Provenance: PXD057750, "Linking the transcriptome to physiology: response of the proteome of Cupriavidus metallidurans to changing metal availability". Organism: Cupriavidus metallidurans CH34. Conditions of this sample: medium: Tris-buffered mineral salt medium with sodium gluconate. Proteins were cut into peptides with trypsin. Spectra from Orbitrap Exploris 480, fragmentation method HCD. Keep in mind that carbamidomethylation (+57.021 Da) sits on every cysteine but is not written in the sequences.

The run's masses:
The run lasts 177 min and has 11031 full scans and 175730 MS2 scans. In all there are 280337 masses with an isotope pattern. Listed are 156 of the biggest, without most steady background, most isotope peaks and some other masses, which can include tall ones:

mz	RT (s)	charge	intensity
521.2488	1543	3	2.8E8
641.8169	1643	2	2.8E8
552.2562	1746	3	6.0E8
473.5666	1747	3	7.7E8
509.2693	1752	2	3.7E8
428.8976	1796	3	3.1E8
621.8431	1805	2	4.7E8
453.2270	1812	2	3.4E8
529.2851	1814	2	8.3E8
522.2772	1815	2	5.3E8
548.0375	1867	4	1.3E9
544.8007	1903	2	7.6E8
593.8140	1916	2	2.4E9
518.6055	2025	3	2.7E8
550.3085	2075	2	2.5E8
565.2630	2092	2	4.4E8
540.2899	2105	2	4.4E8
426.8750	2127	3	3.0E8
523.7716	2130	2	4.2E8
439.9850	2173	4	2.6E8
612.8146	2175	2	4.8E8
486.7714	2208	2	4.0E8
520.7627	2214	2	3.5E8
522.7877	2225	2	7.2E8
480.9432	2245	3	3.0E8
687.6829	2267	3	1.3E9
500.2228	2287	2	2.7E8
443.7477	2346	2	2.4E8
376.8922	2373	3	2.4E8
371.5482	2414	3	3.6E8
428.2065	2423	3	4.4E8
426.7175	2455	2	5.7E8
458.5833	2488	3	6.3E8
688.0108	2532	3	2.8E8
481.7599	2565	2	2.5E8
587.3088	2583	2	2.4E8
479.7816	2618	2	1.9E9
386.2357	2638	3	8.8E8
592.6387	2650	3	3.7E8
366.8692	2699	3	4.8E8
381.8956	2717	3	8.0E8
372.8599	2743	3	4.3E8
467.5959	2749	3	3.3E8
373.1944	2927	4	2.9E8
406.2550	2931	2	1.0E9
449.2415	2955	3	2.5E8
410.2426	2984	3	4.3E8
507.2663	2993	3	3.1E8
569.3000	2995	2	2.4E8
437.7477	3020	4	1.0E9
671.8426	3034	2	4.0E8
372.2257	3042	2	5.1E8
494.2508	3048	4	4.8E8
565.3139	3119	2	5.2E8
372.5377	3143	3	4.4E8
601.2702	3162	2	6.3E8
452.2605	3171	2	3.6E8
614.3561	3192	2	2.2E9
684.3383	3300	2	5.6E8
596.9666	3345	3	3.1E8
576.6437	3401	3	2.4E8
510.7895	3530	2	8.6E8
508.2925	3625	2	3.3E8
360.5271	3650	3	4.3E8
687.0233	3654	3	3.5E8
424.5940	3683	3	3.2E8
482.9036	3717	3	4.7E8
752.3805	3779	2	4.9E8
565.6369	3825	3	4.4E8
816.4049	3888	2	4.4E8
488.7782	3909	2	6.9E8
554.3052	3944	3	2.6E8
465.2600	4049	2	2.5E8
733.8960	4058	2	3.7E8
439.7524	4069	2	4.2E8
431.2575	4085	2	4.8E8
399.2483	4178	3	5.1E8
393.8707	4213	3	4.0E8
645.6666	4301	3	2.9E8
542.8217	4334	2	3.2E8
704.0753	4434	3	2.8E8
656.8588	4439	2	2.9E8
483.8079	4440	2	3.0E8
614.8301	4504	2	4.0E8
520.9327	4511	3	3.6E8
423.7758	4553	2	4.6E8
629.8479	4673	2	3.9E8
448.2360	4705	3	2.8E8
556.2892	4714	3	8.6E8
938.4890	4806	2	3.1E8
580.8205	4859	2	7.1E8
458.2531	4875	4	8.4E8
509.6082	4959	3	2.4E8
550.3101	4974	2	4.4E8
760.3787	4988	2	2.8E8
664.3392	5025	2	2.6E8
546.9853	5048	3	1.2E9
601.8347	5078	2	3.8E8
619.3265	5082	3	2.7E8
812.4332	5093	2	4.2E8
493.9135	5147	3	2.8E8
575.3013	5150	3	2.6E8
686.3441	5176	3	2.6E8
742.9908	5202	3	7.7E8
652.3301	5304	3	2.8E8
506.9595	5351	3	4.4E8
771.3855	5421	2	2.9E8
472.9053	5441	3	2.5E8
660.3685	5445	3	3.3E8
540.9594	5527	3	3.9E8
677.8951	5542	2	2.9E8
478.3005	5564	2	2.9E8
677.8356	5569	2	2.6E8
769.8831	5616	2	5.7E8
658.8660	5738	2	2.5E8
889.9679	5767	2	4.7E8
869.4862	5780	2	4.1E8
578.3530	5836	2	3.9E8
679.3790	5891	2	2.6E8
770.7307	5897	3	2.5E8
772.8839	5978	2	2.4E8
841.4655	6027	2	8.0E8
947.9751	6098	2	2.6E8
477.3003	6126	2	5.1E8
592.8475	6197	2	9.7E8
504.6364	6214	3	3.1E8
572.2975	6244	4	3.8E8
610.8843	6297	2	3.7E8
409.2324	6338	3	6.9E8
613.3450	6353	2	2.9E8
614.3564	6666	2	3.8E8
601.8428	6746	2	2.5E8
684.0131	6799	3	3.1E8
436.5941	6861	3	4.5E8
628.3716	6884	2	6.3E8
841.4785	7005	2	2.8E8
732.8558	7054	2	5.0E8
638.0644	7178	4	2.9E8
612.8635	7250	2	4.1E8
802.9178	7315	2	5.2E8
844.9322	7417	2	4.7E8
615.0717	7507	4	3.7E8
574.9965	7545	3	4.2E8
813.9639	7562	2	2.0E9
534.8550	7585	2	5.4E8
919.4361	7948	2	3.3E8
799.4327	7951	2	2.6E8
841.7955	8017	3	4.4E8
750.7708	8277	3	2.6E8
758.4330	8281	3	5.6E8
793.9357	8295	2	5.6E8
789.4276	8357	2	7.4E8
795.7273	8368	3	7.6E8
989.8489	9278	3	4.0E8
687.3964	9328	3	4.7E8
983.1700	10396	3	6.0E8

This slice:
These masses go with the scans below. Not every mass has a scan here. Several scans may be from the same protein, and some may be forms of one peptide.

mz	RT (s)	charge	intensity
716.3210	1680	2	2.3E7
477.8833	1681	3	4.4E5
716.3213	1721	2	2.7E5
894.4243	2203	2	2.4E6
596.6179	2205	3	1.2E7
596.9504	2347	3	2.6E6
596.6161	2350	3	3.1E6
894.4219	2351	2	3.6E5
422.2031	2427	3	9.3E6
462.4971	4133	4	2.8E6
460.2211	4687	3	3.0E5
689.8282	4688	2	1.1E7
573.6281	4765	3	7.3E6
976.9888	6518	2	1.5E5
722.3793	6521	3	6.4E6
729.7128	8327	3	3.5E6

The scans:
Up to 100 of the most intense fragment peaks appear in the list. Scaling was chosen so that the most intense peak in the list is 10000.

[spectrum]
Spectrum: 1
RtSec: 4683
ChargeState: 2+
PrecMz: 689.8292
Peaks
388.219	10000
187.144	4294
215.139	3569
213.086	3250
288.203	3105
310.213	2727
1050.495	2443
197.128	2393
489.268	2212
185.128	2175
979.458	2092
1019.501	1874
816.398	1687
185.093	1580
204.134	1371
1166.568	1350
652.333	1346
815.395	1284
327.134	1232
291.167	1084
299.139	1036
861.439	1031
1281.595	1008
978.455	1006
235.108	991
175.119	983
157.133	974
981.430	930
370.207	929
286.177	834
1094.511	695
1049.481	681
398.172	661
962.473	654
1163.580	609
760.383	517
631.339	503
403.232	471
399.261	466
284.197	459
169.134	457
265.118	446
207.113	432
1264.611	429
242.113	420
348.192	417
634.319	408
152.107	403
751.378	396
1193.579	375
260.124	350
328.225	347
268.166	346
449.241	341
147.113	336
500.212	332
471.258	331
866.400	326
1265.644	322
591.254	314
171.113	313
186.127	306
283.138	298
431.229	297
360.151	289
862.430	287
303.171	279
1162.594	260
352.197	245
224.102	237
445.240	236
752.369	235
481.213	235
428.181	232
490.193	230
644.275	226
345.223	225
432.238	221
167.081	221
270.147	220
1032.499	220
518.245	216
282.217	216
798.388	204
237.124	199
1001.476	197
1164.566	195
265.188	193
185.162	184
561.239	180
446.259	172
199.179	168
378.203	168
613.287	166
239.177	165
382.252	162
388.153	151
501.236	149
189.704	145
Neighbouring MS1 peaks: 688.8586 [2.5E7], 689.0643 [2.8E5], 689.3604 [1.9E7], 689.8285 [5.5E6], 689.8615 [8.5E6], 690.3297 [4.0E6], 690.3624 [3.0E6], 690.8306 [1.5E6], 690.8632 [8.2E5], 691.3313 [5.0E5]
Peptide: PDFGTTELDDIR
Probability correct: 0.99
Competing matches: -
Protein: Short-chain alcohol dehydrogenases SDR (Rmet_1035, Q1LPK5)
Interpreted peaks:
y_1 175.119
a_2 185.093
b_2 213.086
int GTT-H2O 242.113
int GTT 260.124
y_2 288.203
b_3 360.151
y_3 403.232
b_5-H2O 500.212
y_4-NH3 501.236
y_5 631.339
y_6 760.383
y_7 861.439
y_8 962.473
y_9 1019.501
y_10 1166.568
y_11 1281.595

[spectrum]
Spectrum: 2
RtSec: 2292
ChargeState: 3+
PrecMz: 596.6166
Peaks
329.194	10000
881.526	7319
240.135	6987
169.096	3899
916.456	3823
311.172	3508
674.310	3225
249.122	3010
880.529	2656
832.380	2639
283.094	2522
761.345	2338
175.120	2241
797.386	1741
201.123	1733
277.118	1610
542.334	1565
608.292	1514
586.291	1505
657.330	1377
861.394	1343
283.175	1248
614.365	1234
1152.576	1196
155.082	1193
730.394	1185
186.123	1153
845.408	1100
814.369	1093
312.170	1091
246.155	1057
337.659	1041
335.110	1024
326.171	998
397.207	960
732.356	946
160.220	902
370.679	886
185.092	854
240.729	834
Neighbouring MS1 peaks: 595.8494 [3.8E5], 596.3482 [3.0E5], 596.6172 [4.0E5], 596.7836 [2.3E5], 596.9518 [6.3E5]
Peptide: DLKDNEQLASPDDTAR
Probability correct: 0.90
Competing matches: -
Protein: Short-chain alcohol dehydrogenases SDR (Rmet_1035, Q1LPK5)
Interpreted peaks:
y_1 175.120
a_2 201.123
y_2 246.155
y_3-H2O 329.194
y_6++ 337.659
b_5 586.291
y_6 674.310
y_7 761.345
y_8-H2O 814.369
y_8 832.380

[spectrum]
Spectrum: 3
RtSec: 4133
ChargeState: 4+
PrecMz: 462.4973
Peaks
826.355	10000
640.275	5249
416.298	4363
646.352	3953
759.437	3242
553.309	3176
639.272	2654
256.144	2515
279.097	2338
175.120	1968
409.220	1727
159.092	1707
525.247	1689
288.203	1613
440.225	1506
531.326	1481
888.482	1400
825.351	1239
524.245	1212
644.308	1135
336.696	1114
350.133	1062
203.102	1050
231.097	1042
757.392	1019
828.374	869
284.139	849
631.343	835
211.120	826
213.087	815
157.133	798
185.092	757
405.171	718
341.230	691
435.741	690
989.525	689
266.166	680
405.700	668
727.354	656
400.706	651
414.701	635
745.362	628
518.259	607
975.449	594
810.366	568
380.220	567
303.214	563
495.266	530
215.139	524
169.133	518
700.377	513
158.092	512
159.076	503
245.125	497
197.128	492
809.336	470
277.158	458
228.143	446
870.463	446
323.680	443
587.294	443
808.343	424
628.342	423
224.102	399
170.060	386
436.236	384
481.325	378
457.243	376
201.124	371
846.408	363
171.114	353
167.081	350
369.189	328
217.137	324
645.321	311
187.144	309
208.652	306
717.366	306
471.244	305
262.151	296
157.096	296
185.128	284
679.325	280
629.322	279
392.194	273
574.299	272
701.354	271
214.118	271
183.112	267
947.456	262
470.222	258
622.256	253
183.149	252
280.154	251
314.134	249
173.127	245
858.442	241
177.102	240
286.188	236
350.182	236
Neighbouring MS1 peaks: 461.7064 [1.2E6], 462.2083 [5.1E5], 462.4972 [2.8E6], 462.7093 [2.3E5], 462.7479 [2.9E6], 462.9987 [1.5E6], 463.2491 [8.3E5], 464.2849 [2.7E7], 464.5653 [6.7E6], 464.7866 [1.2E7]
Peptide: LARPDFGTTELDDIRK
Probability correct: 0.99
Competing matches: -
Protein: Short-chain alcohol dehydrogenases SDR (Rmet_1035, Q1LPK5)
Interpreted peaks:
a_2 157.133
b_2 185.128
y_3++ 208.652
y_4++ 266.166
b_5++ 277.158
y_2-NH3 286.188
y_2 303.214
y_5++ 323.680
b_3 341.230
int RPD 369.189
y_6++ 380.220
y_3 416.298
y_7-H2O++ 435.741
int ARPD 440.225
b_9-H2O++ 471.244
y_8++ 495.266
y_4 531.326
b_5 553.309
y_10++ 574.299
y_5-H2O 628.342
y_5-NH3 629.322
y_5 646.352
b_6 700.377
y_13-NH3++ 745.362
b_7 757.392
y_6 759.437
b_8 858.442
y_7-H2O 870.463
y_7 888.482
y_8 989.525

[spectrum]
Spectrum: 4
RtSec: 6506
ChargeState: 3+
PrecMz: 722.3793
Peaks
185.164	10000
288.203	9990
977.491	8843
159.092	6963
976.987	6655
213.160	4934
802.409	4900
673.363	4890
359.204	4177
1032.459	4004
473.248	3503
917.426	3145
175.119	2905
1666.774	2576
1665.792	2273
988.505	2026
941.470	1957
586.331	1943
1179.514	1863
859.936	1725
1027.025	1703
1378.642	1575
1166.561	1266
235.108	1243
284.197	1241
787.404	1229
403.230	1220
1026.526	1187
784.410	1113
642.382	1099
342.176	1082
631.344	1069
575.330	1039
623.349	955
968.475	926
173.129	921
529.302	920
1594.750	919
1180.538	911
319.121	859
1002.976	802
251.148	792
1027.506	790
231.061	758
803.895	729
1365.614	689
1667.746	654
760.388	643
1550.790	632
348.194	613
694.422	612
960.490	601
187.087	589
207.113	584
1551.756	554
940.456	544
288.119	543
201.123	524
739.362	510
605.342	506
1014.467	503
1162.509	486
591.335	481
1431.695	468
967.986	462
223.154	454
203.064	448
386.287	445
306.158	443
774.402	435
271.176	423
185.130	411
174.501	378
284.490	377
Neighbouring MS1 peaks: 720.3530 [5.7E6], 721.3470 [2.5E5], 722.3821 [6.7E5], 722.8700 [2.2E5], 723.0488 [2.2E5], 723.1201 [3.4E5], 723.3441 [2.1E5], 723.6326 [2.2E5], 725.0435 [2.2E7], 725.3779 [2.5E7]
Compared with scan 1, the neutral mass is about 786.47 Da heavier. Recurring here: scan 1's y_1, y_2, y_3, y_5, y_6 and y_10.
Peptide: IVAYLARPDFGTTELDDIR
Probability correct: 0.99
Competing matches: -
Protein: Short-chain alcohol dehydrogenases SDR (Rmet_1035, Q1LPK5)
Interpreted peaks:
y_1 175.119
a_2 185.164
b_2 213.160
y_2-NH3 271.176
b_3 284.197
y_2 288.203
int AYL 348.194
y_3 403.230
y_5 631.344
y_6 760.388
y_15++ 859.936
y_16++ 941.470
y_17-H2O++ 967.986
y_17-NH3++ 968.475
y_17++ 976.987
y_17++ M+1 977.491
y_18++ 1026.526
y_18++ M+1 1027.025
y_10 1166.561
y_12 1378.642
Probably mixed in: KLTADLCWFDDESLNPSR (3+), giving y_3 359.204, y_4 473.248, y_5 586.331, b_6 642.382, y_6 673.363, b_7 802.409, y_8 917.426, y_9 1032.459, b_11 1365.614

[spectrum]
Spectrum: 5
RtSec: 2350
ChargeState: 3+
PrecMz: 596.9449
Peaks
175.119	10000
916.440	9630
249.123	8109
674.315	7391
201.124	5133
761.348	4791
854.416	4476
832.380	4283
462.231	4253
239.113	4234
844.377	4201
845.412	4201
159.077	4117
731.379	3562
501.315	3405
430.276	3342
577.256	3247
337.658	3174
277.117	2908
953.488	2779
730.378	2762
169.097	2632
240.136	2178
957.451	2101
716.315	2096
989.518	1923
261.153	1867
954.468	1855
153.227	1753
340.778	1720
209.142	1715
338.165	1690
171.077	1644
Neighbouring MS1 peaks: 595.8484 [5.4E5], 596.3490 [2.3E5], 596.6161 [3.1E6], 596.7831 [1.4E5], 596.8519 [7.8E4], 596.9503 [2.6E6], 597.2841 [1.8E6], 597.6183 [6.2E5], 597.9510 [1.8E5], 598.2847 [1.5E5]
Relative to scan 2, this peptide measures about 0.98 Da heavier. The peaks in common include that scan's y_1, y_6, y_6++, y_7 and y_8.
Peptide: DLKDN(+0.98)EQLASPDDTAR
Probability correct: 0.85
Competing matches: -
Protein: Short-chain alcohol dehydrogenases SDR (Rmet_1035, Q1LPK5)
Interpreted peaks:
int AS 159.077
y_1 175.119
a_2 201.124
y_6++ 337.658
y_4 462.231
y_5 577.256
y_6 674.315
b_6 716.315
y_7 761.348
y_8 832.380
b_7 844.377
b_8 957.451

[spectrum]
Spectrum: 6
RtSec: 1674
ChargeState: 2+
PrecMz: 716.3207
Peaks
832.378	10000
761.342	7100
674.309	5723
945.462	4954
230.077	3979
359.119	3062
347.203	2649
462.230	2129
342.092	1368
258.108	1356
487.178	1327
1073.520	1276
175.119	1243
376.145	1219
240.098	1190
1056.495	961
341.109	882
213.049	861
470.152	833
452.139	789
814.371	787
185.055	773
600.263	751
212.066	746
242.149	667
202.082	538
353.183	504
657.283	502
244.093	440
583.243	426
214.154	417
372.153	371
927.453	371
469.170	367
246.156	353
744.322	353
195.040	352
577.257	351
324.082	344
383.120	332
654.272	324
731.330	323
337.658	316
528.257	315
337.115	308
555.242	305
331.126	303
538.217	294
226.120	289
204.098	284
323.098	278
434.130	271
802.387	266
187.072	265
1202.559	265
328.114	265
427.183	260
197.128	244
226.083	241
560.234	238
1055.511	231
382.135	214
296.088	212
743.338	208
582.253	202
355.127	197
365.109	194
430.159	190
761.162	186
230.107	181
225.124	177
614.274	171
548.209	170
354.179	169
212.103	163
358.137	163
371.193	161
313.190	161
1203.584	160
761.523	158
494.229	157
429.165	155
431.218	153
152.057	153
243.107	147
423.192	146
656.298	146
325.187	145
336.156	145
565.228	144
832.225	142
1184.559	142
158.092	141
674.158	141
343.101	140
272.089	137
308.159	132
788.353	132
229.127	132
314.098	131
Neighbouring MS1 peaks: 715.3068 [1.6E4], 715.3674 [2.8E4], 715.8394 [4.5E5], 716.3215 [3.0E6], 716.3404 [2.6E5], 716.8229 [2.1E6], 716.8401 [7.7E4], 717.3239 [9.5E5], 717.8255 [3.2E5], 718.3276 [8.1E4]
Relative to scan 2, the neutral mass is about 356.20 Da lighter. The peaks in common include that scan's y_1, y_2, y_6, y_6++, y_7 and y_8.
Peptide: DNEQLASPDDTAR
Probability correct: 0.99
Competing matches: -
Protein: Short-chain alcohol dehydrogenases SDR (Rmet_1035, Q1LPK5)
Interpreted peaks:
y_1-NH3 158.092
y_1 175.119
a_2 202.082
b_2-H2O 212.066
b_2-NH3 213.049
int QL-CO 214.154
int NE-H2O 226.083
y_2-NH3 229.127
b_2 230.077
int EQ-H2O 240.098
int QL 242.149
int NE 244.093
y_2 246.156
int EQ 258.108
int PDD 328.114
a_3 331.126
y_6++ 337.658
b_3-H2O 341.109
b_3-NH3 342.092
y_3 347.203
int EQL-H2O 353.183
b_3 359.119
int EQL 371.193
int NEQ 372.153
y_4 462.230
b_4-H2O 469.170
b_4-NH3 470.152
b_4 487.178
y_10-H2O++ 528.257
y_5-NH3 560.234
y_5 577.257
b_5-H2O 582.253
b_5 600.263
b_6-NH3 654.272
y_6-H2O 656.298
y_6-NH3 657.283
y_6 674.309
y_7-NH3 744.322
y_7 761.342
y_8-H2O 814.371
y_8 832.378
y_9-H2O 927.453
y_9 945.462
y_10-H2O 1055.511
y_10-NH3 1056.495
y_10 1073.520
y_11-H2O 1184.559
y_11 1202.559

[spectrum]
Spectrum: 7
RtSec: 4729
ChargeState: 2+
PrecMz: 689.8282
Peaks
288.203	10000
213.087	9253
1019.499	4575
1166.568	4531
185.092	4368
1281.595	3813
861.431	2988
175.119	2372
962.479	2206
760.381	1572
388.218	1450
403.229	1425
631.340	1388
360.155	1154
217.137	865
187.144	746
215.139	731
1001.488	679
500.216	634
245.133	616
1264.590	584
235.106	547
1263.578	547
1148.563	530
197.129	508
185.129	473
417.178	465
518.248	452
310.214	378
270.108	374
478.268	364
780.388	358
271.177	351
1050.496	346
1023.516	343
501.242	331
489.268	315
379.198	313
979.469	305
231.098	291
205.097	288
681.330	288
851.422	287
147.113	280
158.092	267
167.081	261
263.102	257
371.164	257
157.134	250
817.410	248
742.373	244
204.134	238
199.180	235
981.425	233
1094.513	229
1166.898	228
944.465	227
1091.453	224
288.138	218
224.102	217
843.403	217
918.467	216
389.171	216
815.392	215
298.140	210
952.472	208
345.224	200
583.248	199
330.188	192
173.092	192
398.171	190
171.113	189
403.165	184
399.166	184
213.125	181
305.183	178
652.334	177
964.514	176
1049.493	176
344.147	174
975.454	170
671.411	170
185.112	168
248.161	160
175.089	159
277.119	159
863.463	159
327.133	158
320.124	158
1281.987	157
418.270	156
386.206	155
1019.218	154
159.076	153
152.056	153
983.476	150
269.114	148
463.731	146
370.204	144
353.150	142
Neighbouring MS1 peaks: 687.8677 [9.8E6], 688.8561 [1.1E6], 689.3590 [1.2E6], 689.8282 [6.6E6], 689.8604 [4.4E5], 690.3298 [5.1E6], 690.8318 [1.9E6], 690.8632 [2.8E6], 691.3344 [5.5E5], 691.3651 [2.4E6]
Same precursor as scan 1. The peaks in common include scan 1's y_3, y_5, y_6, y_7, y_8, y_9, y_10 and y_11.
Peptide: PDFGTTELDDIR
Probability correct: 0.99
Competing matches: -
Protein: Short-chain alcohol dehydrogenases SDR (Rmet_1035, Q1LPK5)
Interpreted peaks:
y_1-NH3 158.092
int GT 159.076
y_1 175.119
a_2 185.092
int FG 205.097
b_2 213.087
int TE 231.098
int DF-CO 235.106
int DF 263.102
y_2-NH3 271.177
y_2 288.203
int DFG 320.124
int LDD 344.147
b_3 360.155
y_3-NH3 386.206
b_4-H2O 399.166
y_3 403.229
b_4 417.178
b_5-H2O 500.216
y_5 631.340
y_6-H2O 742.373
y_6 760.381
y_7 861.431
y_8-H2O 944.465
y_8 962.479
y_9-H2O 1001.488
y_9 1019.499
b_10 1091.453
y_10-H2O 1148.563
y_10 1166.568
y_11-H2O 1263.578
y_11-H2O M+1 1264.590
y_11 1281.595

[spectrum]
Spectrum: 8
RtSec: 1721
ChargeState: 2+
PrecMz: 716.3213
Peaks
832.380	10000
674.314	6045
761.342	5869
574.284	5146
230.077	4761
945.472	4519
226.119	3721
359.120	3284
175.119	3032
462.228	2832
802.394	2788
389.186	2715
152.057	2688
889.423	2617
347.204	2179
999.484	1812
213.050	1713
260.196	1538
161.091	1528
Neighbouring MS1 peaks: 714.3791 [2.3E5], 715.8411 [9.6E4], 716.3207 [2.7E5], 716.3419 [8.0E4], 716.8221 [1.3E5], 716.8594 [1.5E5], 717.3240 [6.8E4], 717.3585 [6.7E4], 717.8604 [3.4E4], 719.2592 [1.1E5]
Same precursor as scan 6. Recurring here: that scan's b_3, y_1, y_3, y_4, y_6, y_7, y_8 and y_9.
Peptide: DNEQLASPDDTAR
Probability correct: 0.99
Competing matches: -
Protein: Short-chain alcohol dehydrogenases SDR (Rmet_1035, Q1LPK5)
Interpreted peaks:
y_1 175.119
b_2-NH3 213.050
b_2 230.077
y_3 347.204
b_3 359.120
y_4 462.228
y_6 674.314
y_7 761.342
y_8 832.380
y_9 945.472

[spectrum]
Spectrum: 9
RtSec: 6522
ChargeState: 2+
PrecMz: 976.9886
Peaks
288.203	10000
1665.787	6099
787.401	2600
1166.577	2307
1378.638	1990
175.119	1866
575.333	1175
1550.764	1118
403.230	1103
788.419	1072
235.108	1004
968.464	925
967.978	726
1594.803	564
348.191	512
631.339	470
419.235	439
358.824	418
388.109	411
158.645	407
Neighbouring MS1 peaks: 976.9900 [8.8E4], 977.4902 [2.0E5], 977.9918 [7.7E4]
Compared with scan 4, the neutral mass is about 212.15 Da lighter. The peaks in common include scan 4's y_1, y_2, y_3, y_5, y_10 and y_12.
Peptide: AYLARPDFGTTELDDIR
Probability correct: 0.99
Competing matches: -
Protein: Short-chain alcohol dehydrogenases SDR (Rmet_1035, Q1LPK5)
Interpreted peaks:
y_1 175.119
b_2 235.108
y_2 288.203
b_3 348.191
y_3 403.230
b_4 419.235
b_5 575.333
y_5 631.339
b_7 787.401
precursor-H2O++ 967.978
precursor-NH3++ 968.464
y_10 1166.577
y_12 1378.638
b_14 1550.764
b_15 1665.787

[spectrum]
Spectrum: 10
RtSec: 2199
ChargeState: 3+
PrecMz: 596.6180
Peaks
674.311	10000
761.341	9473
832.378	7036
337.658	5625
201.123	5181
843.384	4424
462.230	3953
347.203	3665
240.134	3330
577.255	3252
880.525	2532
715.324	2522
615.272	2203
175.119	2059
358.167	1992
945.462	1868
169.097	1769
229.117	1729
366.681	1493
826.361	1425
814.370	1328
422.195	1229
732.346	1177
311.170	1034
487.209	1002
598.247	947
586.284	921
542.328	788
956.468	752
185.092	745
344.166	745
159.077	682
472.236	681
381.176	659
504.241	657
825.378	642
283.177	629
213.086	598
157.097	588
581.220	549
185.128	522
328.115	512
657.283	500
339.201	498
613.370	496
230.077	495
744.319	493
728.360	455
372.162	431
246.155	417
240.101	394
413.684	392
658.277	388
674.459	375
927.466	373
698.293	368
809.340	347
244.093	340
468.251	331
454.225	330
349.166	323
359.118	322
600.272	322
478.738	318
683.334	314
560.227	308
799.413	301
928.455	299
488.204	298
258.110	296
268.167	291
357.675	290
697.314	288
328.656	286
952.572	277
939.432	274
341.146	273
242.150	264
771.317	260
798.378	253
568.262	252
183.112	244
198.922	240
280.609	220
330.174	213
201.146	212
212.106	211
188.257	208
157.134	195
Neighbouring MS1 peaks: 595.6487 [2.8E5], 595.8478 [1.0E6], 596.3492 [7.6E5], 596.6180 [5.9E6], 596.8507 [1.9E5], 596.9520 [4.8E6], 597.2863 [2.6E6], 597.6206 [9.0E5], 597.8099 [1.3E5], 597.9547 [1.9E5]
Same precursor as scan 2, but 2 min earlier. Shared peaks include scan 2's b_5, y_1, y_2, y_6, y_6++, y_7 and y_8.
Peptide: DLKDNEQLASPDDTAR
Probability correct: 0.99
Competing matches: -
Protein: Short-chain alcohol dehydrogenases SDR (Rmet_1035, Q1LPK5)
Interpreted peaks:
int SP-CO 157.097
int LA-CO 157.134
int AS 159.077
y_1 175.119
int SP 185.092
int LA 185.128
a_2 201.123
int PD 213.086
b_2 229.117
int DN 230.077
int QL 242.150
int NE 244.093
y_2 246.155
int EQ 258.110
int PDD 328.115
y_6-H2O++ 328.656
y_3-NH3 330.174
y_6++ 337.658
b_3-H2O 339.201
y_3 347.203
b_6++ 358.167
int DNE 359.118
y_7++ 381.176
b_7-NH3++ 413.684
b_7++ 422.195
b_4-H2O 454.225
y_4 462.230
b_4 472.236
b_8++ 478.738
y_5-NH3 560.227
y_5 577.255
b_5 586.284
y_6-NH3 657.283
y_6 674.311
b_6-H2O 697.314
b_6-NH3 698.293
b_6 715.324
y_7-NH3 744.319
y_7 761.341
y_8-H2O 814.370
b_7-H2O 825.378
b_7-NH3 826.361
y_8 832.378
b_7 843.384
b_8-NH3 939.432
y_9 945.462
b_8 956.468

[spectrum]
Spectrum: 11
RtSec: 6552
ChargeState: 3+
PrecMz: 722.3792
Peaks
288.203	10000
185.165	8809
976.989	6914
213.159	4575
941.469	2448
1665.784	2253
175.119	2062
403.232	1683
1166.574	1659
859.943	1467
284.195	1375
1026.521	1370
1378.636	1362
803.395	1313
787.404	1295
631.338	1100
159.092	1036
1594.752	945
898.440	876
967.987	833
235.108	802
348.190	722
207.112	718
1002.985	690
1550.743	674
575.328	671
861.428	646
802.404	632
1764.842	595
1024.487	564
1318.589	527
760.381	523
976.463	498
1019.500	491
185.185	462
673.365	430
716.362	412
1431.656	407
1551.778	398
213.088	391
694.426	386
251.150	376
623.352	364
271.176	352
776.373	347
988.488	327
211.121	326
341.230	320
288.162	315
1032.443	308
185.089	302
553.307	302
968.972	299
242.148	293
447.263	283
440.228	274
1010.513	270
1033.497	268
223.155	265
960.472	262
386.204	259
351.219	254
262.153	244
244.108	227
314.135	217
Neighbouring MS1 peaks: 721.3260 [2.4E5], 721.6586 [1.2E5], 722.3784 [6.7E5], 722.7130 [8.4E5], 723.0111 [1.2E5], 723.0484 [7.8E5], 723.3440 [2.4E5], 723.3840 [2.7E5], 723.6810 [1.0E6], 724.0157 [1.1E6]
The same precursor as scan 4. The peaks in common include scan 4's y_5, y_6, y_10, y_12, y_15++, y_16++, y_17++ and y_18++.
Peptide: IVAYLARPDFGTTELDDIR
Probability correct: 0.99
Competing matches: -
Protein: Short-chain alcohol dehydrogenases SDR (Rmet_1035, Q1LPK5)
Interpreted peaks:
y_1 175.119
a_2 185.165
int AY-CO 207.112
int PD 213.088
b_2 213.159
int AY 235.108
y_2-NH3 271.176
b_3 284.195
y_2 288.203
int LAR 341.230
int AYL 348.190
y_3-NH3 386.204
y_3 403.232
int ARPD 440.228
b_4 447.263
y_5 631.338
y_6 760.381
y_14++ 803.395
y_15++ 859.943
y_7 861.428
y_16++ 941.469
y_17-H2O++ 967.987
y_17++ 976.989
y_9 1019.500
y_18++ 1026.521
y_10 1166.574
y_12 1378.636

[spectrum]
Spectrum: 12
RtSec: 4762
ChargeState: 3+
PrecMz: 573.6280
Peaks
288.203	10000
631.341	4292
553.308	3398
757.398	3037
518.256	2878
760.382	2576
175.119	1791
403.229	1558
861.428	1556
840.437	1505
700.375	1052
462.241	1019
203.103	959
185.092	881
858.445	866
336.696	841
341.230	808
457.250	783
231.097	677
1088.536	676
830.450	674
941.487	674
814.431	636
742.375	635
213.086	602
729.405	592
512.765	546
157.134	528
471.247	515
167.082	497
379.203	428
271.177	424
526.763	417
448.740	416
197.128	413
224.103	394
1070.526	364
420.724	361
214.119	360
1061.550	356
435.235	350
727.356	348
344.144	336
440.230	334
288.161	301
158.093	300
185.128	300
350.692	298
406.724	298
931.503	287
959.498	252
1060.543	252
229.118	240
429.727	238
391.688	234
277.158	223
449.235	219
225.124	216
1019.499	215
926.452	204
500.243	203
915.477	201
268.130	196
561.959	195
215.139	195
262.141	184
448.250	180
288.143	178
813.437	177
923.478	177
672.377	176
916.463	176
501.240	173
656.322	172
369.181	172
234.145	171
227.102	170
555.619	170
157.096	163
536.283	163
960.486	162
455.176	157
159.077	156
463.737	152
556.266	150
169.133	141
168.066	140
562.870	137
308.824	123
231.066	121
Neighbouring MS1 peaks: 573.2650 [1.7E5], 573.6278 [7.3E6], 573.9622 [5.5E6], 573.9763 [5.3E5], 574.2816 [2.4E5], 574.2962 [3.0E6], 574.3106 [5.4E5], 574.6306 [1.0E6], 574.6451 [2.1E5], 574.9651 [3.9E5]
Against scan 3, the neutral mass is about 128.10 Da lighter. Shared peaks include scan 3's b_2, b_3, b_5, b_5++, b_6, b_7 and b_8. Shifted by that mass: that scan's y_2 to 175.119 (y_1 here), y_3 to 288.203 (y_2 here), y_4 to 403.229 (y_3 here), y_5 to 518.256 (y_4 here), y_6 to 631.341 (y_5 here).
Peptide: LARPDFGTTELDDIR
Probability correct: 0.99
Competing matches: -
Protein: Short-chain alcohol dehydrogenases SDR (Rmet_1035, Q1LPK5)
Interpreted peaks:
a_2 157.134
y_1-NH3 158.093
int GT 159.077
y_1 175.119
int PD-CO 185.092
b_2 185.128
int TT 203.103
int PD 213.086
int LD 229.118
int TE 231.097
y_2-NH3 271.177
b_5++ 277.158
y_2 288.203
b_3 341.230
int LDD 344.144
b_6++ 350.692
b_7++ 379.203
y_3 403.229
b_8-H2O++ 420.724
b_8++ 429.727
b_9-H2O++ 471.247
y_4-H2O 500.243
y_4 518.256
b_5-NH3 536.283
b_5 553.308
y_5 631.341
a_6 672.377
b_6 700.375
a_7 729.405
y_6-H2O 742.375
b_7 757.398
y_6 760.382
a_8 830.450
b_8-H2O 840.437
b_8 858.445
y_7 861.428
a_9 931.503
b_9-H2O 941.487
b_9 959.498
y_9 1019.499
a_10 1060.543
b_10-H2O 1070.526
b_10 1088.536

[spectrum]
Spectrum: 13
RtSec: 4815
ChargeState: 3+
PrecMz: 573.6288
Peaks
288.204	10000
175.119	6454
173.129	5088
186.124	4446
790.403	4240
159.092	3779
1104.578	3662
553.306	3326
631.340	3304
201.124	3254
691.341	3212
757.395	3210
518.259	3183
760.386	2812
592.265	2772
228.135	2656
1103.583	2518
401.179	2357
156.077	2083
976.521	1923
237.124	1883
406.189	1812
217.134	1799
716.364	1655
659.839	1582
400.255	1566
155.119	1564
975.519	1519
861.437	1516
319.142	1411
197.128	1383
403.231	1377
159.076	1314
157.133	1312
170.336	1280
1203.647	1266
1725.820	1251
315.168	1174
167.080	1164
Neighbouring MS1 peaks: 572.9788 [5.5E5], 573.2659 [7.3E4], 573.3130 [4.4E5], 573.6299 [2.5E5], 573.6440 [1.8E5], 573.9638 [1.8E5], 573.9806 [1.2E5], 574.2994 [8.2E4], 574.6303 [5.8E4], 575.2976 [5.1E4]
The same precursor as scan 12. Recurring here: scan 12's b_7, y_1, y_2, y_3, y_4, y_5, y_6 and y_7.
Peptide: LARPDFGTTELDDIR
Probability correct: 0.99
Competing matches: -
Protein: Short-chain alcohol dehydrogenases SDR (Rmet_1035, Q1LPK5)
Interpreted peaks:
a_2 157.133
y_1 175.119
y_2 288.204
y_3 403.231
y_4 518.259
b_5 553.306
y_5 631.340
b_7 757.395
y_6 760.386
y_7 861.437

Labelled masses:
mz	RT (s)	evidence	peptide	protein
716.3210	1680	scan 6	DNEQLASPDDTAR	Short-chain alcohol dehydrogenases SDR (Q1LPK5)
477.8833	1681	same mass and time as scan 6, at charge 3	DNEQLASPDDTAR	Short-chain alcohol dehydrogenases SDR (Q1LPK5)
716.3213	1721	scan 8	DNEQLASPDDTAR	Short-chain alcohol dehydrogenases SDR (Q1LPK5)
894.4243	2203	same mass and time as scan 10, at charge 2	DLKDNEQLASPDDTAR	Short-chain alcohol dehydrogenases SDR (Q1LPK5)
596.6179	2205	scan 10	DLKDNEQLASPDDTAR	Short-chain alcohol dehydrogenases SDR (Q1LPK5)
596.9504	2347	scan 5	DLKDN(+0.98)EQLASPDDTAR	Short-chain alcohol dehydrogenases SDR (Q1LPK5)
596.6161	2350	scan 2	DLKDNEQLASPDDTAR	Short-chain alcohol dehydrogenases SDR (Q1LPK5)
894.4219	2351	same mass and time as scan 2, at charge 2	DLKDNEQLASPDDTAR	Short-chain alcohol dehydrogenases SDR (Q1LPK5)
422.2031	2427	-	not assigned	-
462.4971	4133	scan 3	LARPDFGTTELDDIRK	Short-chain alcohol dehydrogenases SDR (Q1LPK5)
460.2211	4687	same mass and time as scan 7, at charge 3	PDFGTTELDDIR	Short-chain alcohol dehydrogenases SDR (Q1LPK5)
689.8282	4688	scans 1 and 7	PDFGTTELDDIR	Short-chain alcohol dehydrogenases SDR (Q1LPK5)
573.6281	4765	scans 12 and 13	LARPDFGTTELDDIR	Short-chain alcohol dehydrogenases SDR (Q1LPK5)
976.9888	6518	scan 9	AYLARPDFGTTELDDIR	Short-chain alcohol dehydrogenases SDR (Q1LPK5)
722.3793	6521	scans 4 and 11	IVAYLARPDFGTTELDDIR	Short-chain alcohol dehydrogenases SDR (Q1LPK5)
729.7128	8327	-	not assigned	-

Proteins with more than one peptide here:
- Scans 1, 2, 3, 4, 5, 6, 7, 8, 9, 10, 11, 12 and 13: 7 peptides of Short-chain alcohol dehydrogenases SDR (Rmet_1035, Q1LPK5). These scans cover residues 219-234 and 236-255 of its 256 residues.